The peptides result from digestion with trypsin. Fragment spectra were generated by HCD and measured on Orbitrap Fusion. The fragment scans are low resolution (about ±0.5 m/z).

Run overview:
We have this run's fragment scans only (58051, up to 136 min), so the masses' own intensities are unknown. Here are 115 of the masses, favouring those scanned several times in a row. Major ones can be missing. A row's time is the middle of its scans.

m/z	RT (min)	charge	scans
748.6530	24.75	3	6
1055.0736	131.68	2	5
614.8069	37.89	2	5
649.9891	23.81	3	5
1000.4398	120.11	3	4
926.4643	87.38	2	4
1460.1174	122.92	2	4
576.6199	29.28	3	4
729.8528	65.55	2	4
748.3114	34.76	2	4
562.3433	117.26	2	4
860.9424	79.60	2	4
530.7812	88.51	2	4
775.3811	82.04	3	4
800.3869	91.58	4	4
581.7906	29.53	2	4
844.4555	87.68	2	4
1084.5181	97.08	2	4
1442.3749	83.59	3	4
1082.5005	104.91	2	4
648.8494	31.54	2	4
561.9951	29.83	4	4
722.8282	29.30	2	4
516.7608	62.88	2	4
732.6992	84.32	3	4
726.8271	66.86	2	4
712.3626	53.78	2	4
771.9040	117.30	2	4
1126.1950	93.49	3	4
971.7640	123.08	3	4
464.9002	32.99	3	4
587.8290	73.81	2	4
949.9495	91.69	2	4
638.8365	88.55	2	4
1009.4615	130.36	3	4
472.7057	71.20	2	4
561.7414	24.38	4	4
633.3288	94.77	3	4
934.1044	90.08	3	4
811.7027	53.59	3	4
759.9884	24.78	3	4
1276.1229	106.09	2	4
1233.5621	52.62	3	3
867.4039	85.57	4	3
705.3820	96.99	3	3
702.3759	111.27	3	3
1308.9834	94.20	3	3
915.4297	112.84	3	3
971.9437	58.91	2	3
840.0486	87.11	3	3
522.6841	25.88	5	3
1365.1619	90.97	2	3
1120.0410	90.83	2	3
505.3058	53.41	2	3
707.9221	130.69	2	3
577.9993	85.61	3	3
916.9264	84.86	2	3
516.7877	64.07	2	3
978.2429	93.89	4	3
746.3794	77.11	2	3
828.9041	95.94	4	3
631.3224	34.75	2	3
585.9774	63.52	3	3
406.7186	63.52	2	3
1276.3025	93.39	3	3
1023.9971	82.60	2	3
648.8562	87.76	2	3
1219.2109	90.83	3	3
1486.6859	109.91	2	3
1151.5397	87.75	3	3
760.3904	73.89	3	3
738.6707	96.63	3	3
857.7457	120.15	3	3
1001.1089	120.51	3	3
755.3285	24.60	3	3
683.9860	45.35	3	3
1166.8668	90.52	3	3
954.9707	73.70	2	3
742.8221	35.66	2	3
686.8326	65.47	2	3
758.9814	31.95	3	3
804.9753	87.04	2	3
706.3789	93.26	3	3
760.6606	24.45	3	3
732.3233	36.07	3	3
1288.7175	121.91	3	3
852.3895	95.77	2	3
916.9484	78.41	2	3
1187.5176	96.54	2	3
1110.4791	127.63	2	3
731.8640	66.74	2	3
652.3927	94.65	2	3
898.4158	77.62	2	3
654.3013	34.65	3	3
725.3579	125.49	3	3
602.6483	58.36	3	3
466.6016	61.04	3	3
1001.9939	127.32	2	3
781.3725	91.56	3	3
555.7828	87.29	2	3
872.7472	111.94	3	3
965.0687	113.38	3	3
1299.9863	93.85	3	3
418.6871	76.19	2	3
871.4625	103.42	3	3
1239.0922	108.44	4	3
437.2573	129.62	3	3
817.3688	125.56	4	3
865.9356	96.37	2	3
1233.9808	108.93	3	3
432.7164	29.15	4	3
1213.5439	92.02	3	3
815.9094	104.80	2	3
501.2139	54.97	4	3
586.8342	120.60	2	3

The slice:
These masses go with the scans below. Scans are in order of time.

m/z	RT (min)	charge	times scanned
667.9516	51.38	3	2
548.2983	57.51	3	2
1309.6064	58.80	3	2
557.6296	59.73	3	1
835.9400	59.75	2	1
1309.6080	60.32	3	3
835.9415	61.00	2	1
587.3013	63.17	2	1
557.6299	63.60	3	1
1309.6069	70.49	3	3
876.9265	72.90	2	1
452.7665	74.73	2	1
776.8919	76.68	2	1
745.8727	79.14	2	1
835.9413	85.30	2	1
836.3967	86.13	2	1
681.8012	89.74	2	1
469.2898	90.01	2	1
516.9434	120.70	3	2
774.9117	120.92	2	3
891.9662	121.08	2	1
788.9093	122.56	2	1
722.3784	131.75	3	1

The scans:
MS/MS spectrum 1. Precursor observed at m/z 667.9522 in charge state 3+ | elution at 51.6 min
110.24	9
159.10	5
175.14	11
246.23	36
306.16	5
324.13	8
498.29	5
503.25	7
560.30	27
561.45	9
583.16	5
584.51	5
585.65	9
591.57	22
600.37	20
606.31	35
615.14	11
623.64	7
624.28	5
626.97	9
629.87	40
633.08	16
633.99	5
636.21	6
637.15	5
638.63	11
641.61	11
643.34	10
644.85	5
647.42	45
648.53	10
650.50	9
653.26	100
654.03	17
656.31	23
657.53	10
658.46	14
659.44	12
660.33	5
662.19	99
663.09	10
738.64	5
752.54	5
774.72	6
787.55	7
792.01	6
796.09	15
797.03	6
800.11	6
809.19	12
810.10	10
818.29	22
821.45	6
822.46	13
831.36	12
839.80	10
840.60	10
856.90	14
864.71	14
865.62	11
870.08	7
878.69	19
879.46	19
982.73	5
Sequence: no reliable match

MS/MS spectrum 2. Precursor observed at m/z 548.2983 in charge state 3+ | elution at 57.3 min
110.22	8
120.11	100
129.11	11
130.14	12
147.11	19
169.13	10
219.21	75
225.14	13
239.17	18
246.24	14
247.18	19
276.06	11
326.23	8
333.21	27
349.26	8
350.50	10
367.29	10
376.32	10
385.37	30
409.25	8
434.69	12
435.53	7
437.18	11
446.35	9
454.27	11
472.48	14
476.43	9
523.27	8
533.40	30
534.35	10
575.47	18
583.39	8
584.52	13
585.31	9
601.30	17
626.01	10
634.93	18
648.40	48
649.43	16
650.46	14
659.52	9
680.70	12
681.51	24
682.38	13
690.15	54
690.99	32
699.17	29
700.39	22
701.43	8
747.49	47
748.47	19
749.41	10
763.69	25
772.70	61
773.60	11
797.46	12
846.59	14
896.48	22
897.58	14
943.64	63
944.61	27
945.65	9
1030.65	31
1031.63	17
Sequence: VFQTHSPVVDSISVK, confident, 99%
What each peak is: 120.11 imm. F, 219.21 a2, 943.64 y9, 772.70 y14²⁺, 648.40 y6, 747.49 y7, 1030.65 y10, 533.40 y5, 699.17 y13²⁺ or b13²⁺, 944.61 y9+i, 333.21 y3, 896.48 b8, 247.18 b2, 748.47 y7+i, 147.11 y1, 634.93 y12²⁺, 575.47 y11-H2O²⁺, 1031.63 y10+i, 649.43 y6+i, 246.24 y2, 472.48 y9²⁺, 897.58 b8+i, 846.59 y8, 584.52 y11²⁺, 797.46 b7, 130.14 y1-NH3, 129.11 y1-H2O, 534.35 y5+i, 626.01 y12-H2O²⁺, 446.35 y4, 476.43 b4, 110.22 imm. H

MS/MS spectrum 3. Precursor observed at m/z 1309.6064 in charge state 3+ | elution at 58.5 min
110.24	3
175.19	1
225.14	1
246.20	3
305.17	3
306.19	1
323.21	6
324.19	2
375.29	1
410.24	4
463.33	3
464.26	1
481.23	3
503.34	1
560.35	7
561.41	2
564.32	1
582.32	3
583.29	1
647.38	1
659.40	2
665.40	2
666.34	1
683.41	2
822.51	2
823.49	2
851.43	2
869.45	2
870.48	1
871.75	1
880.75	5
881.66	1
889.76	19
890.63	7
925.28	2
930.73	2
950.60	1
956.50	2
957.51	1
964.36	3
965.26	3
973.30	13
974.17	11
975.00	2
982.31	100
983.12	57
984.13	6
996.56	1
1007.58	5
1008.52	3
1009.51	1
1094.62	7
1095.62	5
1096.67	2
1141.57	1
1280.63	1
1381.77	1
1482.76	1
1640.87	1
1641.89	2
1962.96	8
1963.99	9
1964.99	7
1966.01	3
Sequence: none found

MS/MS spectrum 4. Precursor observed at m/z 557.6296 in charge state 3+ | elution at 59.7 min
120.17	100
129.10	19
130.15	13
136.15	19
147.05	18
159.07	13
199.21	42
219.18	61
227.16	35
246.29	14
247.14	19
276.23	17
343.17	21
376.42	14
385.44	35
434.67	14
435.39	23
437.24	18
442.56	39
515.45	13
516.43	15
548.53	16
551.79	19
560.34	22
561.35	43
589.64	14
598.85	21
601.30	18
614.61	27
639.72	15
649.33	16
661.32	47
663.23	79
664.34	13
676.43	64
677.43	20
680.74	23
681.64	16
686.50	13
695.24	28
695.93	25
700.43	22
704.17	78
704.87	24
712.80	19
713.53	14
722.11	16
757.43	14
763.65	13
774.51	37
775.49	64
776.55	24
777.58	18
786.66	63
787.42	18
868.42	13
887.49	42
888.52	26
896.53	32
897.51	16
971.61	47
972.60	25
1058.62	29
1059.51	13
Compared with scan 2, the neutral mass is about 27.99 Da heavier. Shared peaks include scan 2's b2, b8, y1 and y2. Moved by the same mass: that scan's y5 to 561.35, y6 to 676.43, y7 to 775.49, y9 to 971.61, y10 to 1058.62.
Sequence: VFQTHSPVVDSIS[Formyl]VK, tentative, 60%; VFQTHSPVVDS[Formyl]ISVK, doubtful, 30%
The doubt is over which residue is modified.
What each peak is (top candidate): 120.17 imm. F, 676.43 y6, 775.49 y7, 786.66 y14²⁺, 219.18 a2, 971.61 y9, 561.35 y5, 896.53 b8, 1058.62 y10, 972.60 y9+i, 776.55 y7+i, 700.43 b6, 677.43 y6+i, 551.79 p-H2O³⁺, 247.14 b2, 147.05 y1, 897.51 b8+i, 757.43 y7-H2O, 713.53 b13²⁺, 246.29 y2, 1059.51 y10+i

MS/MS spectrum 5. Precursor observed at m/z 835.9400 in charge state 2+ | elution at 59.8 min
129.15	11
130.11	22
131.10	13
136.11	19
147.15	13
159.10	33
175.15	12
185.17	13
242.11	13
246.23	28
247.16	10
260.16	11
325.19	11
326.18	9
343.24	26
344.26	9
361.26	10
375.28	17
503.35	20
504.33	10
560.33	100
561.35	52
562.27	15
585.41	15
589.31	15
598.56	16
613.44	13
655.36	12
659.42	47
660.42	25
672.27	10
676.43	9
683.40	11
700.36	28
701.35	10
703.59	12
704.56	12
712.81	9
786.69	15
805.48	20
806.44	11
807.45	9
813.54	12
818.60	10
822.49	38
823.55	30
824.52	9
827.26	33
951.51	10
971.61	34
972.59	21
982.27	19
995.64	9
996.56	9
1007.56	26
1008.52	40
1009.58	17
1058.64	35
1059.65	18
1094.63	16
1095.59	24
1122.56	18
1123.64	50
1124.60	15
Compared with scan 2, this peptide measures about 27.99 Da heavier. Shared peaks include scan 2's b2, y1 and y2. Moved by the same mass, divided by the ion's charge: that scan's y3 to 361.26, y6 to 676.43, y9 to 971.61, y10 to 1058.64, y11²⁺ to 598.56.
Sequence: VFQTHSPVVDSIS[Formyl]VK, fairly confident, 90%
What each peak is: 1058.64 y10, 971.61 y9, 827.26 p-H2O²⁺, 246.23 y2, 700.36 b6, 343.24 y3-H2O, 130.11 y1-NH3, 972.59 y9+i, 1059.65 y10+i, 375.28 b3, 598.56 y11²⁺, 585.41 a5, 786.69 y14²⁺, 613.44 b5, 147.15 y1, 129.15 y1-H2O, 683.40 b6-NH3, 701.35 b6+i, 247.16 b2, 361.26 y3, 995.64 b9, 676.43 y6

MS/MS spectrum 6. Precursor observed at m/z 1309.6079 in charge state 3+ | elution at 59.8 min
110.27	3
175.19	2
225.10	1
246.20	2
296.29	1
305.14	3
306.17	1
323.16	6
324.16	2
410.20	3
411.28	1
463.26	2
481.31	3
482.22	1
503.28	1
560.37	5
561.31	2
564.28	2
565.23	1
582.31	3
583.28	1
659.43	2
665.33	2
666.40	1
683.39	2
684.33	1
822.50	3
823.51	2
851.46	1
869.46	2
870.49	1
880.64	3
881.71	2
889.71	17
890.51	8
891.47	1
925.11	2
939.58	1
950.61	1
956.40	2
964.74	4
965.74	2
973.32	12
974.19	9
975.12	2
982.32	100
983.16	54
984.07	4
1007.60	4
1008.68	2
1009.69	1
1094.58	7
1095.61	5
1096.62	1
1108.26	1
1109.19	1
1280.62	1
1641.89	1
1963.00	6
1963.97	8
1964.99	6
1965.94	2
Sequence: no peptide assigned

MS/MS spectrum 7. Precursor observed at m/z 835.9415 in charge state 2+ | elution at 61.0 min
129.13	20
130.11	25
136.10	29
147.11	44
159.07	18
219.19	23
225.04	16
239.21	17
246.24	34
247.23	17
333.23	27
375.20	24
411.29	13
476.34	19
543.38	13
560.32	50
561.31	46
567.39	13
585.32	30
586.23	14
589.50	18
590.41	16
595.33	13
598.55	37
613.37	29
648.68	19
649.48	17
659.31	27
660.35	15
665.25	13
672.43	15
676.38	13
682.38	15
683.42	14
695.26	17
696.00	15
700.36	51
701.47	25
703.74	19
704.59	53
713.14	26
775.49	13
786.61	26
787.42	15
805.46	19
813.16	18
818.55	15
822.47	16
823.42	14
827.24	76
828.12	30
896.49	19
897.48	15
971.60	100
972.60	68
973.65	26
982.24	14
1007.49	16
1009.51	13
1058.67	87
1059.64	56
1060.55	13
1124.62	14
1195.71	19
The same precursor as scan 5. A modification may sit on another residue here, which would move the fragments between the two sites. Shared peaks include that scan's b6, y1, y2, y6, y9, y10, y11²⁺ and y14²⁺.
Sequence: VFQTHSPVVDS[Formyl]ISVK, leaning, 80%; VFQTHSPVVDSIS[Formyl]VK, doubtful, 5%
The doubt is over which residue is modified.
What each peak is (top candidate): 971.60 y9, 1058.67 y10, 827.24 p-H2O²⁺, 972.60 y9+i, 1059.64 y10+i, 700.36 b6, 147.11 y1, 598.55 y11²⁺, 246.24 y2, 585.32 a5, 613.37 b5, 659.31 y6-NH3, 333.23 y3, 786.61 y14²⁺, 713.14 y13²⁺, 130.11 y1-NH3, 701.47 b6+i, 375.20 b3, 219.19 a2, 129.13 y1-H2O, 1195.71 y11, 896.49 b8, 476.34 b4, 672.43 a6, 682.38 b6-H2O, 660.35 y6-NH3+i, 676.38 y6, 595.33 b5-H2O, 543.38 y5-H2O, 775.49 y7

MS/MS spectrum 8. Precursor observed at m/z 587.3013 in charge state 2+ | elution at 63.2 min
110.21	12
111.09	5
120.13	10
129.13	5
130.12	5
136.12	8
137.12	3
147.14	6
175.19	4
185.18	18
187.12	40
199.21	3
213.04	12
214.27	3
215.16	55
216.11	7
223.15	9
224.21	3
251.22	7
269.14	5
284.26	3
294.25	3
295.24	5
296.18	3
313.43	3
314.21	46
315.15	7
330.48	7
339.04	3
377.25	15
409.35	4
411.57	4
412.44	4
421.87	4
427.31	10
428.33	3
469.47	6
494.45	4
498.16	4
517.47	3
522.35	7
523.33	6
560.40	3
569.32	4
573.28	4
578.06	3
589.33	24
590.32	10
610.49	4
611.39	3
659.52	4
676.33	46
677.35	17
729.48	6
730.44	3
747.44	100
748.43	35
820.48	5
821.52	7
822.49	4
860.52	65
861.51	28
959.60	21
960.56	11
Sequence: DVVIASPDAMR, confident, 99%
What each peak is: 747.44 y7, 860.52 y8, 215.16 b2, 314.21 b3, 676.33 y6, 187.12 a2, 748.43 y7+i, 861.51 y8+i, 589.33 y5, 959.60 y9, 677.35 y6+i, 377.25 y3, 960.56 y9+i, 590.32 y5+i, 427.31 b4, 729.48 y7-H2O, 295.24 y5²⁺, 175.19 y1, 409.35 b4-H2O, 428.33 b4+i

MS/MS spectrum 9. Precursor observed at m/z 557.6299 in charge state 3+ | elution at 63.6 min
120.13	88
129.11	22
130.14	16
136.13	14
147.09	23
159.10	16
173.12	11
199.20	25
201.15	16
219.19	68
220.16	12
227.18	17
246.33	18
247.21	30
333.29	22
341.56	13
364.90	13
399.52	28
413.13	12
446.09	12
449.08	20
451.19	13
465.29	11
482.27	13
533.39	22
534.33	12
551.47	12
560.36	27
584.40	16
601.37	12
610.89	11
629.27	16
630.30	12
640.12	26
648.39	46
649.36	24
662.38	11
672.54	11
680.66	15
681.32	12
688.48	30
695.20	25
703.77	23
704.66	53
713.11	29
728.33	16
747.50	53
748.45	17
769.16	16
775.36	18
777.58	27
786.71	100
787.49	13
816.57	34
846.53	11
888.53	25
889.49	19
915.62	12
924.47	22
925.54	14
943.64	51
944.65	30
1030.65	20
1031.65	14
Same neutral mass as scan 5, at another charge, but 4 min later. A modification may sit on another residue here, which would move the fragments between the two sites. Shared peaks include that scan's b2, y1, y2 and y14²⁺.
Sequence: VFQT[Formyl]HSPVVDSISVK, leaning, 75%; VFQTHS[Formyl]PVVDSISVK, doubtful, 10%; [Formyl]-VFQTHSPVVDSISVK, doubtful, 5%
The doubt is over which residue is modified.
What each peak is (top candidate): 786.71 y14²⁺, 120.13 imm. F, 219.19 a2, 747.50 y7, 943.64 y9, 648.39 y6, 247.21 b2, 944.65 y9+i, 713.11 y13²⁺, 649.36 y6+i, 147.09 y1, 129.11 y1-H2O, 533.39 y5, 924.47 b8, 333.29 y3, 1030.65 y10, 246.33 y2, 748.45 y7+i, 584.40 y11²⁺, 728.33 b6, 1031.65 y10+i, 925.54 b8+i, 364.90 b6²⁺, 846.53 y8

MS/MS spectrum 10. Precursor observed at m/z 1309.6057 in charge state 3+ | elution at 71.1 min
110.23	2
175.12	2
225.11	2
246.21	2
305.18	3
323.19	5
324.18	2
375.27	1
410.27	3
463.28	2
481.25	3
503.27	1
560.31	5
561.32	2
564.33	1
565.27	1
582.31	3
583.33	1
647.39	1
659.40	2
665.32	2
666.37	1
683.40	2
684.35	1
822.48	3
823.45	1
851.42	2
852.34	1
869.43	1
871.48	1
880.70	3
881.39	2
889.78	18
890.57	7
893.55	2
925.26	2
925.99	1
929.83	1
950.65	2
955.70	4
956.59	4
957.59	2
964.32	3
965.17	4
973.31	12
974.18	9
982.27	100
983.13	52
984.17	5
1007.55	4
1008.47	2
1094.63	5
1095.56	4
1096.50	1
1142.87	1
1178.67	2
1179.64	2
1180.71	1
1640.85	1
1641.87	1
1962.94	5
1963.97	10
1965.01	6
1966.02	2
Sequence: none found

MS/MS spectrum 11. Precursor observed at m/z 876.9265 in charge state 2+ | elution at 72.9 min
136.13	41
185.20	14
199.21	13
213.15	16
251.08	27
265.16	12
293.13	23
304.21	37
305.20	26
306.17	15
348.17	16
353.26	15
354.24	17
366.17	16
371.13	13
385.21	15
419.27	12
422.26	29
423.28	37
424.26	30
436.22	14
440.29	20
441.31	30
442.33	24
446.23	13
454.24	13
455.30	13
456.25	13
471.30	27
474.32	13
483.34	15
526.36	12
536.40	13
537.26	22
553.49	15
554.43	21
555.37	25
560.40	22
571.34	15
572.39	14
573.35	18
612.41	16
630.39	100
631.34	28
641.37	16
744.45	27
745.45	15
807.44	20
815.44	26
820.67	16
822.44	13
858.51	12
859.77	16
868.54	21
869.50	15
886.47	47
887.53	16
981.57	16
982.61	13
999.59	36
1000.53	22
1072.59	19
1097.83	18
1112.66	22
Sequence: YEYNALLAANPPDSSK, confident, 99%
What each peak is: 630.39 y6, 886.47 y9, 304.21 y3-NH3, 999.59 y10, 631.34 y6+i, 744.45 y7, 815.44 y8, 293.13 b2, 1112.66 y11, 1000.53 y10+i, 887.53 y9+i, 981.57 y10-H2O or a9, 641.37 b5, 745.45 y7+i, 436.22 y4, 456.25 b3, 265.16 a2, 419.27 y4-NH3

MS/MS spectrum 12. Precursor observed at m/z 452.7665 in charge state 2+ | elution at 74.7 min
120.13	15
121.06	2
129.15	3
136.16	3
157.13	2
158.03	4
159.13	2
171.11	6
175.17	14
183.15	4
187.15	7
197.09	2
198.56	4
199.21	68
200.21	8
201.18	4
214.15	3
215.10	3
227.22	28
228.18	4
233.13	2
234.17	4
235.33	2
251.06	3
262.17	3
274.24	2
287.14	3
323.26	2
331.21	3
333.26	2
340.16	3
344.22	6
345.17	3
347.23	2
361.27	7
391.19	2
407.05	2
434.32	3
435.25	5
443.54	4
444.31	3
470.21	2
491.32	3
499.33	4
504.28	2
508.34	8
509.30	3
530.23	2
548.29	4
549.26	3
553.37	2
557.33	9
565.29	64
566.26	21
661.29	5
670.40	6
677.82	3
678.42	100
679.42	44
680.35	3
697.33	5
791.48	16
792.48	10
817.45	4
Sequence: LLLGFGER, tentative, 50%; LILGFGER, tentative, 50%
Leucine and isoleucine cannot be told apart here.
What each peak is (top candidate): 678.42 y6, 199.21 a2, 565.29 y5, 679.42 y6+i, 227.22 b2, 566.26 y5+i, 791.48 y7, 120.13 imm. F, 175.17 y1, 792.48 y7+i, 508.34 y4, 361.27 y3, 344.22 y3-NH3, 548.29 y5-NH3, 509.30 y4+i, 491.32 y4-NH3, 287.14 y2-NH3, 157.13 y1-H2O

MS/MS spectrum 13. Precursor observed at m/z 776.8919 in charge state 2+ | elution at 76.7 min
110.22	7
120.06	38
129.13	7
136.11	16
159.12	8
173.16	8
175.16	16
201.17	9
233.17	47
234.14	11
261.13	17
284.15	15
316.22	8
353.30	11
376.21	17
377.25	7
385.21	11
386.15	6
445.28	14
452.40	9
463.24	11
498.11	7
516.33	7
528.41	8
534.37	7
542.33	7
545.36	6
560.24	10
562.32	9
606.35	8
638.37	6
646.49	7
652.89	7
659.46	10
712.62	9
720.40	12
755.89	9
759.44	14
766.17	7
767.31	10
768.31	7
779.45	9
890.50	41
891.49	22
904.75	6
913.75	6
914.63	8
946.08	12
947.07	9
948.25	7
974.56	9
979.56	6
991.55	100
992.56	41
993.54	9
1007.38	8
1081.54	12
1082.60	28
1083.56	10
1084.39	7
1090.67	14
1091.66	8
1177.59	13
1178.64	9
Sequence: FLDSVTIGNTQAMR, confident, 99%
What each peak is: 991.55 y9, 233.17 a2, 992.56 y9+i, 890.50 y8, 891.49 y8+i, 261.13 b2, 376.21 b3, 175.16 y1, 759.44 y7-H2O, 445.28 b4-H2O, 1090.67 y10, 1177.59 y11, 720.40 y6, 463.24 b4, 562.32 b5, 974.56 y9-NH3, 1178.64 y11+i, 1091.66 y10+i, 606.35 y5, 534.37 a5, 377.25 y3

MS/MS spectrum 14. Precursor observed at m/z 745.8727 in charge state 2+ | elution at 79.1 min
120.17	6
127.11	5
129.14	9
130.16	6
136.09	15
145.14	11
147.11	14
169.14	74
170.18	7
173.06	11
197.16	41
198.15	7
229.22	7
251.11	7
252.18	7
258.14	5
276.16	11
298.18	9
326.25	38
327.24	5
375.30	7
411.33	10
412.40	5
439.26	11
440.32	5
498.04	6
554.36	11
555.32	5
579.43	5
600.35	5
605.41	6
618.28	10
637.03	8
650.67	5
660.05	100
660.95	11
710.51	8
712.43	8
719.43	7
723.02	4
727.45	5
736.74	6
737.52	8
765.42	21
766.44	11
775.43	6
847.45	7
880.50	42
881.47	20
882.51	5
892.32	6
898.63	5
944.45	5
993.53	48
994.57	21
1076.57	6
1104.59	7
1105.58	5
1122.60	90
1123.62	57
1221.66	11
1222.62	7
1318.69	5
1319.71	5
Sequence: ATPVELDFS[Formyl]QVEK, leaning, 80%
What each peak is: 660.05 y11²⁺, 1122.60 y9, 1123.62 y9+i, 993.53 y8, 880.50 y7, 994.57 y8+i, 765.42 y6, 881.47 y7+i, 147.11 y1, 1221.66 y10, 173.06 b2, 766.44 y6+i, 276.16 y2, 145.14 a2, 618.28 y5, 129.14 y1-H2O, 710.51 y12²⁺, 252.18 b3-H2O, 1104.59 y9-H2O, 375.30 y3, 1222.62 y10+i, 120.17 imm. F, 258.14 y2-H2O, 1318.69 y11, 1319.71 y11+i, 600.35 y5-H2O

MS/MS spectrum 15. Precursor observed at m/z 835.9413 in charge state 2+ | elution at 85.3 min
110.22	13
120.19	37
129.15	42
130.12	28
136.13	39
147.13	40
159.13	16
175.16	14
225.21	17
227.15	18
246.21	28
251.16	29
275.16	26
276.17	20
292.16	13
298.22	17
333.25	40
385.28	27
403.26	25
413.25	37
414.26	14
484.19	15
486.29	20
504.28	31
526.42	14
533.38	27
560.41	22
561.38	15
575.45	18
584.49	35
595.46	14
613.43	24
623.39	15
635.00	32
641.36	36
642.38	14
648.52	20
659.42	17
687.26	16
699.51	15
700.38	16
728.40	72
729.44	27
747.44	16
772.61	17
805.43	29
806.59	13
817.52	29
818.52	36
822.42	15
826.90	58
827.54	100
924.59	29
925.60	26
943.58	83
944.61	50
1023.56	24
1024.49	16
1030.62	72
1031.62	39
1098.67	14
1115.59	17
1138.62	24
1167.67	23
Against scan 2, the neutral mass is about 27.99 Da heavier. Recurring here: that scan's y5, y6, y7, y9, y10, y11²⁺, y12²⁺ and y14²⁺. Shifted by that mass: scan 2's b2 to 275.16, b4 to 504.28, b8 to 924.59.
Sequence: [Formyl]-VFQTHSPVVDSISVK, fairly confident, 85%
What each peak is: 943.58 y9, 728.40 b6, 1030.62 y10, 826.90 p-H2O²⁺, 944.61 y9+i, 129.15 y1-H2O, 333.25 y3, 147.13 y1, 1031.62 y10+i, 413.25 b7²⁺, 120.19 imm. F, 641.36 b5, 584.49 y11²⁺, 635.00 y12²⁺, 504.28 b4, 924.59 b8, 246.21 y2, 533.38 y5, 385.28 b3-H2O, 275.16 b2, 403.26 b3, 1023.56 b9, 1138.62 b10, 613.43 a5 or b11²⁺, 1167.67 y11, 486.29 b4-H2O, 648.52 y6, 772.61 y14²⁺, 747.44 y7, 700.38 a6, 1024.49 b9+i, 623.39 b5-H2O, 642.38 b5+i, 110.22 imm. H

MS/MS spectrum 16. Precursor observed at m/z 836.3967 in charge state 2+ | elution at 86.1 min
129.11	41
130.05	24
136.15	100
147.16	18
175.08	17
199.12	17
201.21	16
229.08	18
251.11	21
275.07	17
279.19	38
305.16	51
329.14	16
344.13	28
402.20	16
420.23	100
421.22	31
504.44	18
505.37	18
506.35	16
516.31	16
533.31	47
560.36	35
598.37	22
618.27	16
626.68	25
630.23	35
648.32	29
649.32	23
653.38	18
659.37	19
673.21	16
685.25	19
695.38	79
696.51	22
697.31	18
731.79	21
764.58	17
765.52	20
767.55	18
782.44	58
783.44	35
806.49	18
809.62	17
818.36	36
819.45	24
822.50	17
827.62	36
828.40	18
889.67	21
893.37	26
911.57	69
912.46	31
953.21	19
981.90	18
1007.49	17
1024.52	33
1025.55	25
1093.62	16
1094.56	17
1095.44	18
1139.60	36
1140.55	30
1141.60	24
Sequence: [Formyl]-LYDLDIESPGHEQK, fairly confident, 85%
What each peak is: 420.23 b3, 136.15 imm. Y, 695.38 y6, 911.57 y8, 782.44 y7, 305.16 b2, 533.31 b4, 129.11 y1-H2O, 827.62 p-H2O²⁺, 1139.60 y10, 630.23 b5-H2O, 783.44 y7+i, 1024.52 y9, 912.46 y8+i, 421.22 b3+i, 1140.55 y10+i, 648.32 b5, 1025.55 y9+i, 696.51 y6+i, 598.37 y5, 147.16 y1, 275.07 y2, 1007.49 y9-NH3, 402.20 b3-H2O

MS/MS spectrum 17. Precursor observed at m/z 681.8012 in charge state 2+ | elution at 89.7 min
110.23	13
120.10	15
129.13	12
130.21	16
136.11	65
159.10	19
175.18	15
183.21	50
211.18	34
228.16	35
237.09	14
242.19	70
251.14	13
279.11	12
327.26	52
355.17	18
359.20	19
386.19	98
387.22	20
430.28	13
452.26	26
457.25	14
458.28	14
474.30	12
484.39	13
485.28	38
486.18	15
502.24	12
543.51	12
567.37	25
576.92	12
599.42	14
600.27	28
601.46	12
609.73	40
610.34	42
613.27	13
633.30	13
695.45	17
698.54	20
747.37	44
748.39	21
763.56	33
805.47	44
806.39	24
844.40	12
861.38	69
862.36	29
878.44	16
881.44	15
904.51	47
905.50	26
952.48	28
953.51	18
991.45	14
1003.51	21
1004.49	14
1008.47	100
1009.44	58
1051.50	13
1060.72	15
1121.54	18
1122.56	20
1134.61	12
Sequence: SGPLFNFDVHDD, confident, 99%
What each peak is: 1008.47 y8, 386.19 y3, 242.19 b3, 861.38 y7, 1009.44 y8+i, 327.26 a4, 747.37 y6, 609.73 y10²⁺, 485.28 y4, 763.56 b7, 862.36 y7+i, 600.27 y5, 748.39 y6+i, 387.22 y3+i, 355.17 b4, 1121.54 y9, 878.44 b8, 486.18 y4+i, 120.10 imm. F, 991.45 y8-NH3, 599.42 b6-NH3, 484.39 b5-H2O, 110.23 imm. H, 601.46 y5+i, 474.30 a5, 502.24 b5, 844.40 y7-NH3

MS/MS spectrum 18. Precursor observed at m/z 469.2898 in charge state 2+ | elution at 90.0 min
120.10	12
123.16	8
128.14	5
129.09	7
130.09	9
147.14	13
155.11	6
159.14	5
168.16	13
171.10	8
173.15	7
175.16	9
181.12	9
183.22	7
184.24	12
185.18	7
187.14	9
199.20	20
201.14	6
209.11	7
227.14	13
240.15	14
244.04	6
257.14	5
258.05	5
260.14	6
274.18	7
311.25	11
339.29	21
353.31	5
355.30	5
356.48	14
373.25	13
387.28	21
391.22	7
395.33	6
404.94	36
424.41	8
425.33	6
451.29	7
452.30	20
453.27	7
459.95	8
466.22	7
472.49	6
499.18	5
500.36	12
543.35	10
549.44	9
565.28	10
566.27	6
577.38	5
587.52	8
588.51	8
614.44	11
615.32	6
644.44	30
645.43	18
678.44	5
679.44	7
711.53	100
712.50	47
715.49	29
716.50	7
Sequence: [Formyl]-TPPAAVLLK, leaning, 70%; T[Formyl]PPAAVLLK, doubtful, 15%
The doubt is over which residue is modified.
What each peak is (top candidate): 711.53 y7, 712.50 y7+i, 404.94 y8²⁺, 199.20 a2, 356.48 y7²⁺, 373.25 y3, 147.14 y1, 227.14 b2, 614.44 y6, 565.28 b6, 543.35 y5, 130.09 b1, 209.11 b2-H2O, 129.09 y1-H2O, 466.22 b5, 472.49 y4, 260.14 y2, 395.33 b4, 355.30 y3-H2O, 678.44 b7

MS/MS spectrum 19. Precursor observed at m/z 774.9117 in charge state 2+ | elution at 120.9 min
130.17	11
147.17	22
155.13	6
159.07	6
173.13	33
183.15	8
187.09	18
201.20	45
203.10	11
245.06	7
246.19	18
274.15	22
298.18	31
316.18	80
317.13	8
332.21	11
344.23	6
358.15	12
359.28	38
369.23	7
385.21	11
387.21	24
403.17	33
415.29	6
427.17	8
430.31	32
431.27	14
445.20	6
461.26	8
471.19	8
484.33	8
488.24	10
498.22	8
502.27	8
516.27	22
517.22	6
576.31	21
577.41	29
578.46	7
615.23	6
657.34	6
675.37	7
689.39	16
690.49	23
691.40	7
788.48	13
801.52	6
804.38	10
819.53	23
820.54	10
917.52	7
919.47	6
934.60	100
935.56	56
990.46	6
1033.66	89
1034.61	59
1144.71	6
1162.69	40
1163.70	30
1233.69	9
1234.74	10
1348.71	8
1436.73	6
Sequence: LSDAEVDELFALVK, confident, 99%
What each peak is: 934.60 y8, 1033.66 y9, 316.18 b3, 1034.61 y9+i, 935.56 y8+i, 201.20 b2, 1162.69 y10, 359.28 y3, 173.13 a2, 430.31 y4, 298.18 b3-H2O, 1163.70 y10+i, 577.41 y5, 387.21 b4, 690.49 y6, 819.53 y7, 516.27 b5, 147.17 y1, 246.19 y2, 130.17 y1-NH3, 820.54 y7+i, 488.24 a5, 1233.69 y11, 1348.71 y12, 183.15 b2-H2O, 498.22 b5-H2O, 578.46 y5+i, 917.52 y8-NH3, 691.40 y6+i, 369.23 b4-H2O, 517.22 b5+i, 1144.71 y10-H2O, 801.52 y7-H2O, 615.23 b6

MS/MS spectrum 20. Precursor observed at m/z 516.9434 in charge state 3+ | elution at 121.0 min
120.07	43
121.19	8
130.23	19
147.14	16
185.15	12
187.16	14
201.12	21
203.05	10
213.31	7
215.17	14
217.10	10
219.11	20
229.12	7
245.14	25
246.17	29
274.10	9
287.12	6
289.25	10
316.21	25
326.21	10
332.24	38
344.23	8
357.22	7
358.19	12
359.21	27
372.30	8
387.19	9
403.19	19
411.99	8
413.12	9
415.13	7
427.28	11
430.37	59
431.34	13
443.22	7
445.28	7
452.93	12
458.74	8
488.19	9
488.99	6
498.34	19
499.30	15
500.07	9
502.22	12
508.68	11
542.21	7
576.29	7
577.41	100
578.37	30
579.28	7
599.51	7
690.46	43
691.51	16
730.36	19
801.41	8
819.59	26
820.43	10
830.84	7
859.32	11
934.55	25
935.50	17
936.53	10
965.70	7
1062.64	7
The same neutral mass as scan 19, in a different charge state and at about the same time. Recurring here: that scan's b4, y1, y2, y4, y5, y6, y7 and y8.
Sequence: LSDAEVDELFALVK, confident, 99%
What each peak is: 577.41 y5, 430.37 y4, 120.07 imm. F, 690.46 y6, 578.37 y5+i, 246.17 y2, 359.21 y3 or a4, 819.59 y7, 316.21 b3, 934.55 y8, 201.12 b2, 498.34 b5-H2O, 730.36 b7, 935.50 y8+i, 691.51 y6+i, 147.14 y1, 431.34 y4+i, 859.32 b8, 820.43 y7+i, 289.25 y5²⁺, 387.19 b4, 458.74 y8-H2O²⁺, 229.12 y2-NH3

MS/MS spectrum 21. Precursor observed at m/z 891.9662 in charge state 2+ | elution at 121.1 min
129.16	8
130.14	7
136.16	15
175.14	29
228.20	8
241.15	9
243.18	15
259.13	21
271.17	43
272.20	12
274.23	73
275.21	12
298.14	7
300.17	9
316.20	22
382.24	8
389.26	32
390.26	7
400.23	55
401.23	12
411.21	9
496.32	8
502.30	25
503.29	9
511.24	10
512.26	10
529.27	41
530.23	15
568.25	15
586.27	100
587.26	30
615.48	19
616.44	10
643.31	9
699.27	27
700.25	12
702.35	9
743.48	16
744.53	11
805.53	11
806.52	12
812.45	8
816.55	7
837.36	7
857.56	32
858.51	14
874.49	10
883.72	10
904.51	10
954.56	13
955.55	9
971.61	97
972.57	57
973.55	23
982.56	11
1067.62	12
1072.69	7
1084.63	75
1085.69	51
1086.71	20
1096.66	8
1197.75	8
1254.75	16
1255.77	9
Sequence: [Formyl]-EIEEGLINNQILDVR, fairly confident, 85%
What each peak is: 586.27 b5, 971.61 y8, 1084.63 y9, 274.23 y2, 972.57 y8+i, 400.23 b3, 1085.69 y9+i, 271.17 b2, 529.27 b4, 857.56 y7, 389.26 y3, 587.26 b5+i, 175.14 y1, 699.27 b6, 502.30 y4, 615.48 y5, 743.48 y6, 1254.75 y11, 568.25 b5-H2O, 530.23 b4+i, 243.18 a2, 858.51 y7+i, 954.56 y8-NH3, 401.23 b3+i, 700.25 b6+i, 1067.62 y9-NH3, 511.24 b4-H2O, 616.44 y5+i, 1255.77 y11+i, 955.55 y8-NH3+i, 503.29 y4+i, 1197.75 y10, 382.24 b3-H2O, 812.45 b7, 390.26 y3+i

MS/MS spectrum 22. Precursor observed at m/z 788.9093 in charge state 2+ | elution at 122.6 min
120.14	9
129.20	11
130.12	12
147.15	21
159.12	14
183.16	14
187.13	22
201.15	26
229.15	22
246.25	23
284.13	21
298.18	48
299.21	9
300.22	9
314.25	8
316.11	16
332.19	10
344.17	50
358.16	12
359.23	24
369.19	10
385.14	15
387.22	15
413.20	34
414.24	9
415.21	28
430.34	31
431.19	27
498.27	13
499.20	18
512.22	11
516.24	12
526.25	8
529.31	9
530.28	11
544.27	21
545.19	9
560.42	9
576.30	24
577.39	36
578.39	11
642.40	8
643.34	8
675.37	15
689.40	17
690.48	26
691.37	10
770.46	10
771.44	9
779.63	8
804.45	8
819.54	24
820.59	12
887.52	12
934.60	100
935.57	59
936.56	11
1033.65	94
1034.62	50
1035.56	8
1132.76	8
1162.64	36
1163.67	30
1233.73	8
Sequence: [Formyl]-LSDAEVDELFALVK, doubtful, 35%; LS[Formyl]DAEVDELFALVK, doubtful, 10%
The doubt is over which residue is modified.
What each peak is (top candidate): 934.60 y8, 1033.65 y9, 935.57 y8+i, 1034.62 y9+i, 344.17 b3, 1162.64 y10, 577.39 y5, 430.34 y4, 1163.67 y10+i, 415.21 b4, 201.15 a2, 690.48 y6, 359.23 y3, 819.54 y7, 246.25 y2, 229.15 b2, 147.15 y1, 544.27 b5, 316.11 a3, 387.22 a4, 820.59 y7+i, 516.24 a5, 130.12 y1-NH3, 887.52 b8, 129.20 y1-H2O, 578.39 y5+i, 691.37 y6+i, 560.42 y5-NH3, 120.14 imm. F, 545.19 b5+i, 643.34 b6, 526.25 b5-H2O, 1233.73 y11

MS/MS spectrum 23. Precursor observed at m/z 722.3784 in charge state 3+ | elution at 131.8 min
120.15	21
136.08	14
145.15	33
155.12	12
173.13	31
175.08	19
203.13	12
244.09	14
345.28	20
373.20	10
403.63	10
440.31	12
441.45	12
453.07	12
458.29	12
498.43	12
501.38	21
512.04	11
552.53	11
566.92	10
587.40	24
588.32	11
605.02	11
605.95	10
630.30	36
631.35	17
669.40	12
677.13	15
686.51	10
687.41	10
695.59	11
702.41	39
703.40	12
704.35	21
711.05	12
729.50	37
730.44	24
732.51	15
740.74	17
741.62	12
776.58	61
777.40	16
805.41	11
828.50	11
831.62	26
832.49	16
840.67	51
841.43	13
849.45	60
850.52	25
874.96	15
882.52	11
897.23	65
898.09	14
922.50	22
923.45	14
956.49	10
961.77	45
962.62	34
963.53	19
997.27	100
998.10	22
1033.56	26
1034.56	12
Sequence: none found

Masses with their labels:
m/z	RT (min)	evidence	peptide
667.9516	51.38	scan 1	not assigned
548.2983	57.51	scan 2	VFQTHSPVVDSISVK
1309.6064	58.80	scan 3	not assigned
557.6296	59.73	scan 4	VFQTHSPVVDSIS[Formyl]VK (site uncertain)
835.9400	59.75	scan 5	VFQTHSPVVDSIS[Formyl]VK
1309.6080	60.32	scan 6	not assigned
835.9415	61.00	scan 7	VFQTHSPVVDS[Formyl]ISVK (site uncertain)
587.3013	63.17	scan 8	DVVIASPDAMR
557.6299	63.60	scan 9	VFQT[Formyl]HSPVVDSISVK (site uncertain)
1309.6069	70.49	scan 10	not assigned
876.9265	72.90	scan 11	YEYNALLAANPPDSSK
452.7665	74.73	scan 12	LLLGFGER (I or L uncertain)
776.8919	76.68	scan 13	FLDSVTIGNTQAMR
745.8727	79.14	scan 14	ATPVELDFS[Formyl]QVEK (uncertain)
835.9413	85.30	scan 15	[Formyl]-VFQTHSPVVDSISVK
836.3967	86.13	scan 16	[Formyl]-LYDLDIESPGHEQK
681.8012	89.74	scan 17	SGPLFNFDVHDD
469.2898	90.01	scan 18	[Formyl]-TPPAAVLLK (site uncertain)
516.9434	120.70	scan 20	LSDAEVDELFALVK
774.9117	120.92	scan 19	LSDAEVDELFALVK
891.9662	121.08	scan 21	[Formyl]-EIEEGLINNQILDVR
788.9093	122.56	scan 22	[Formyl]-LSDAEVDELFALVK (only a guess)
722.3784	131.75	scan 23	not assigned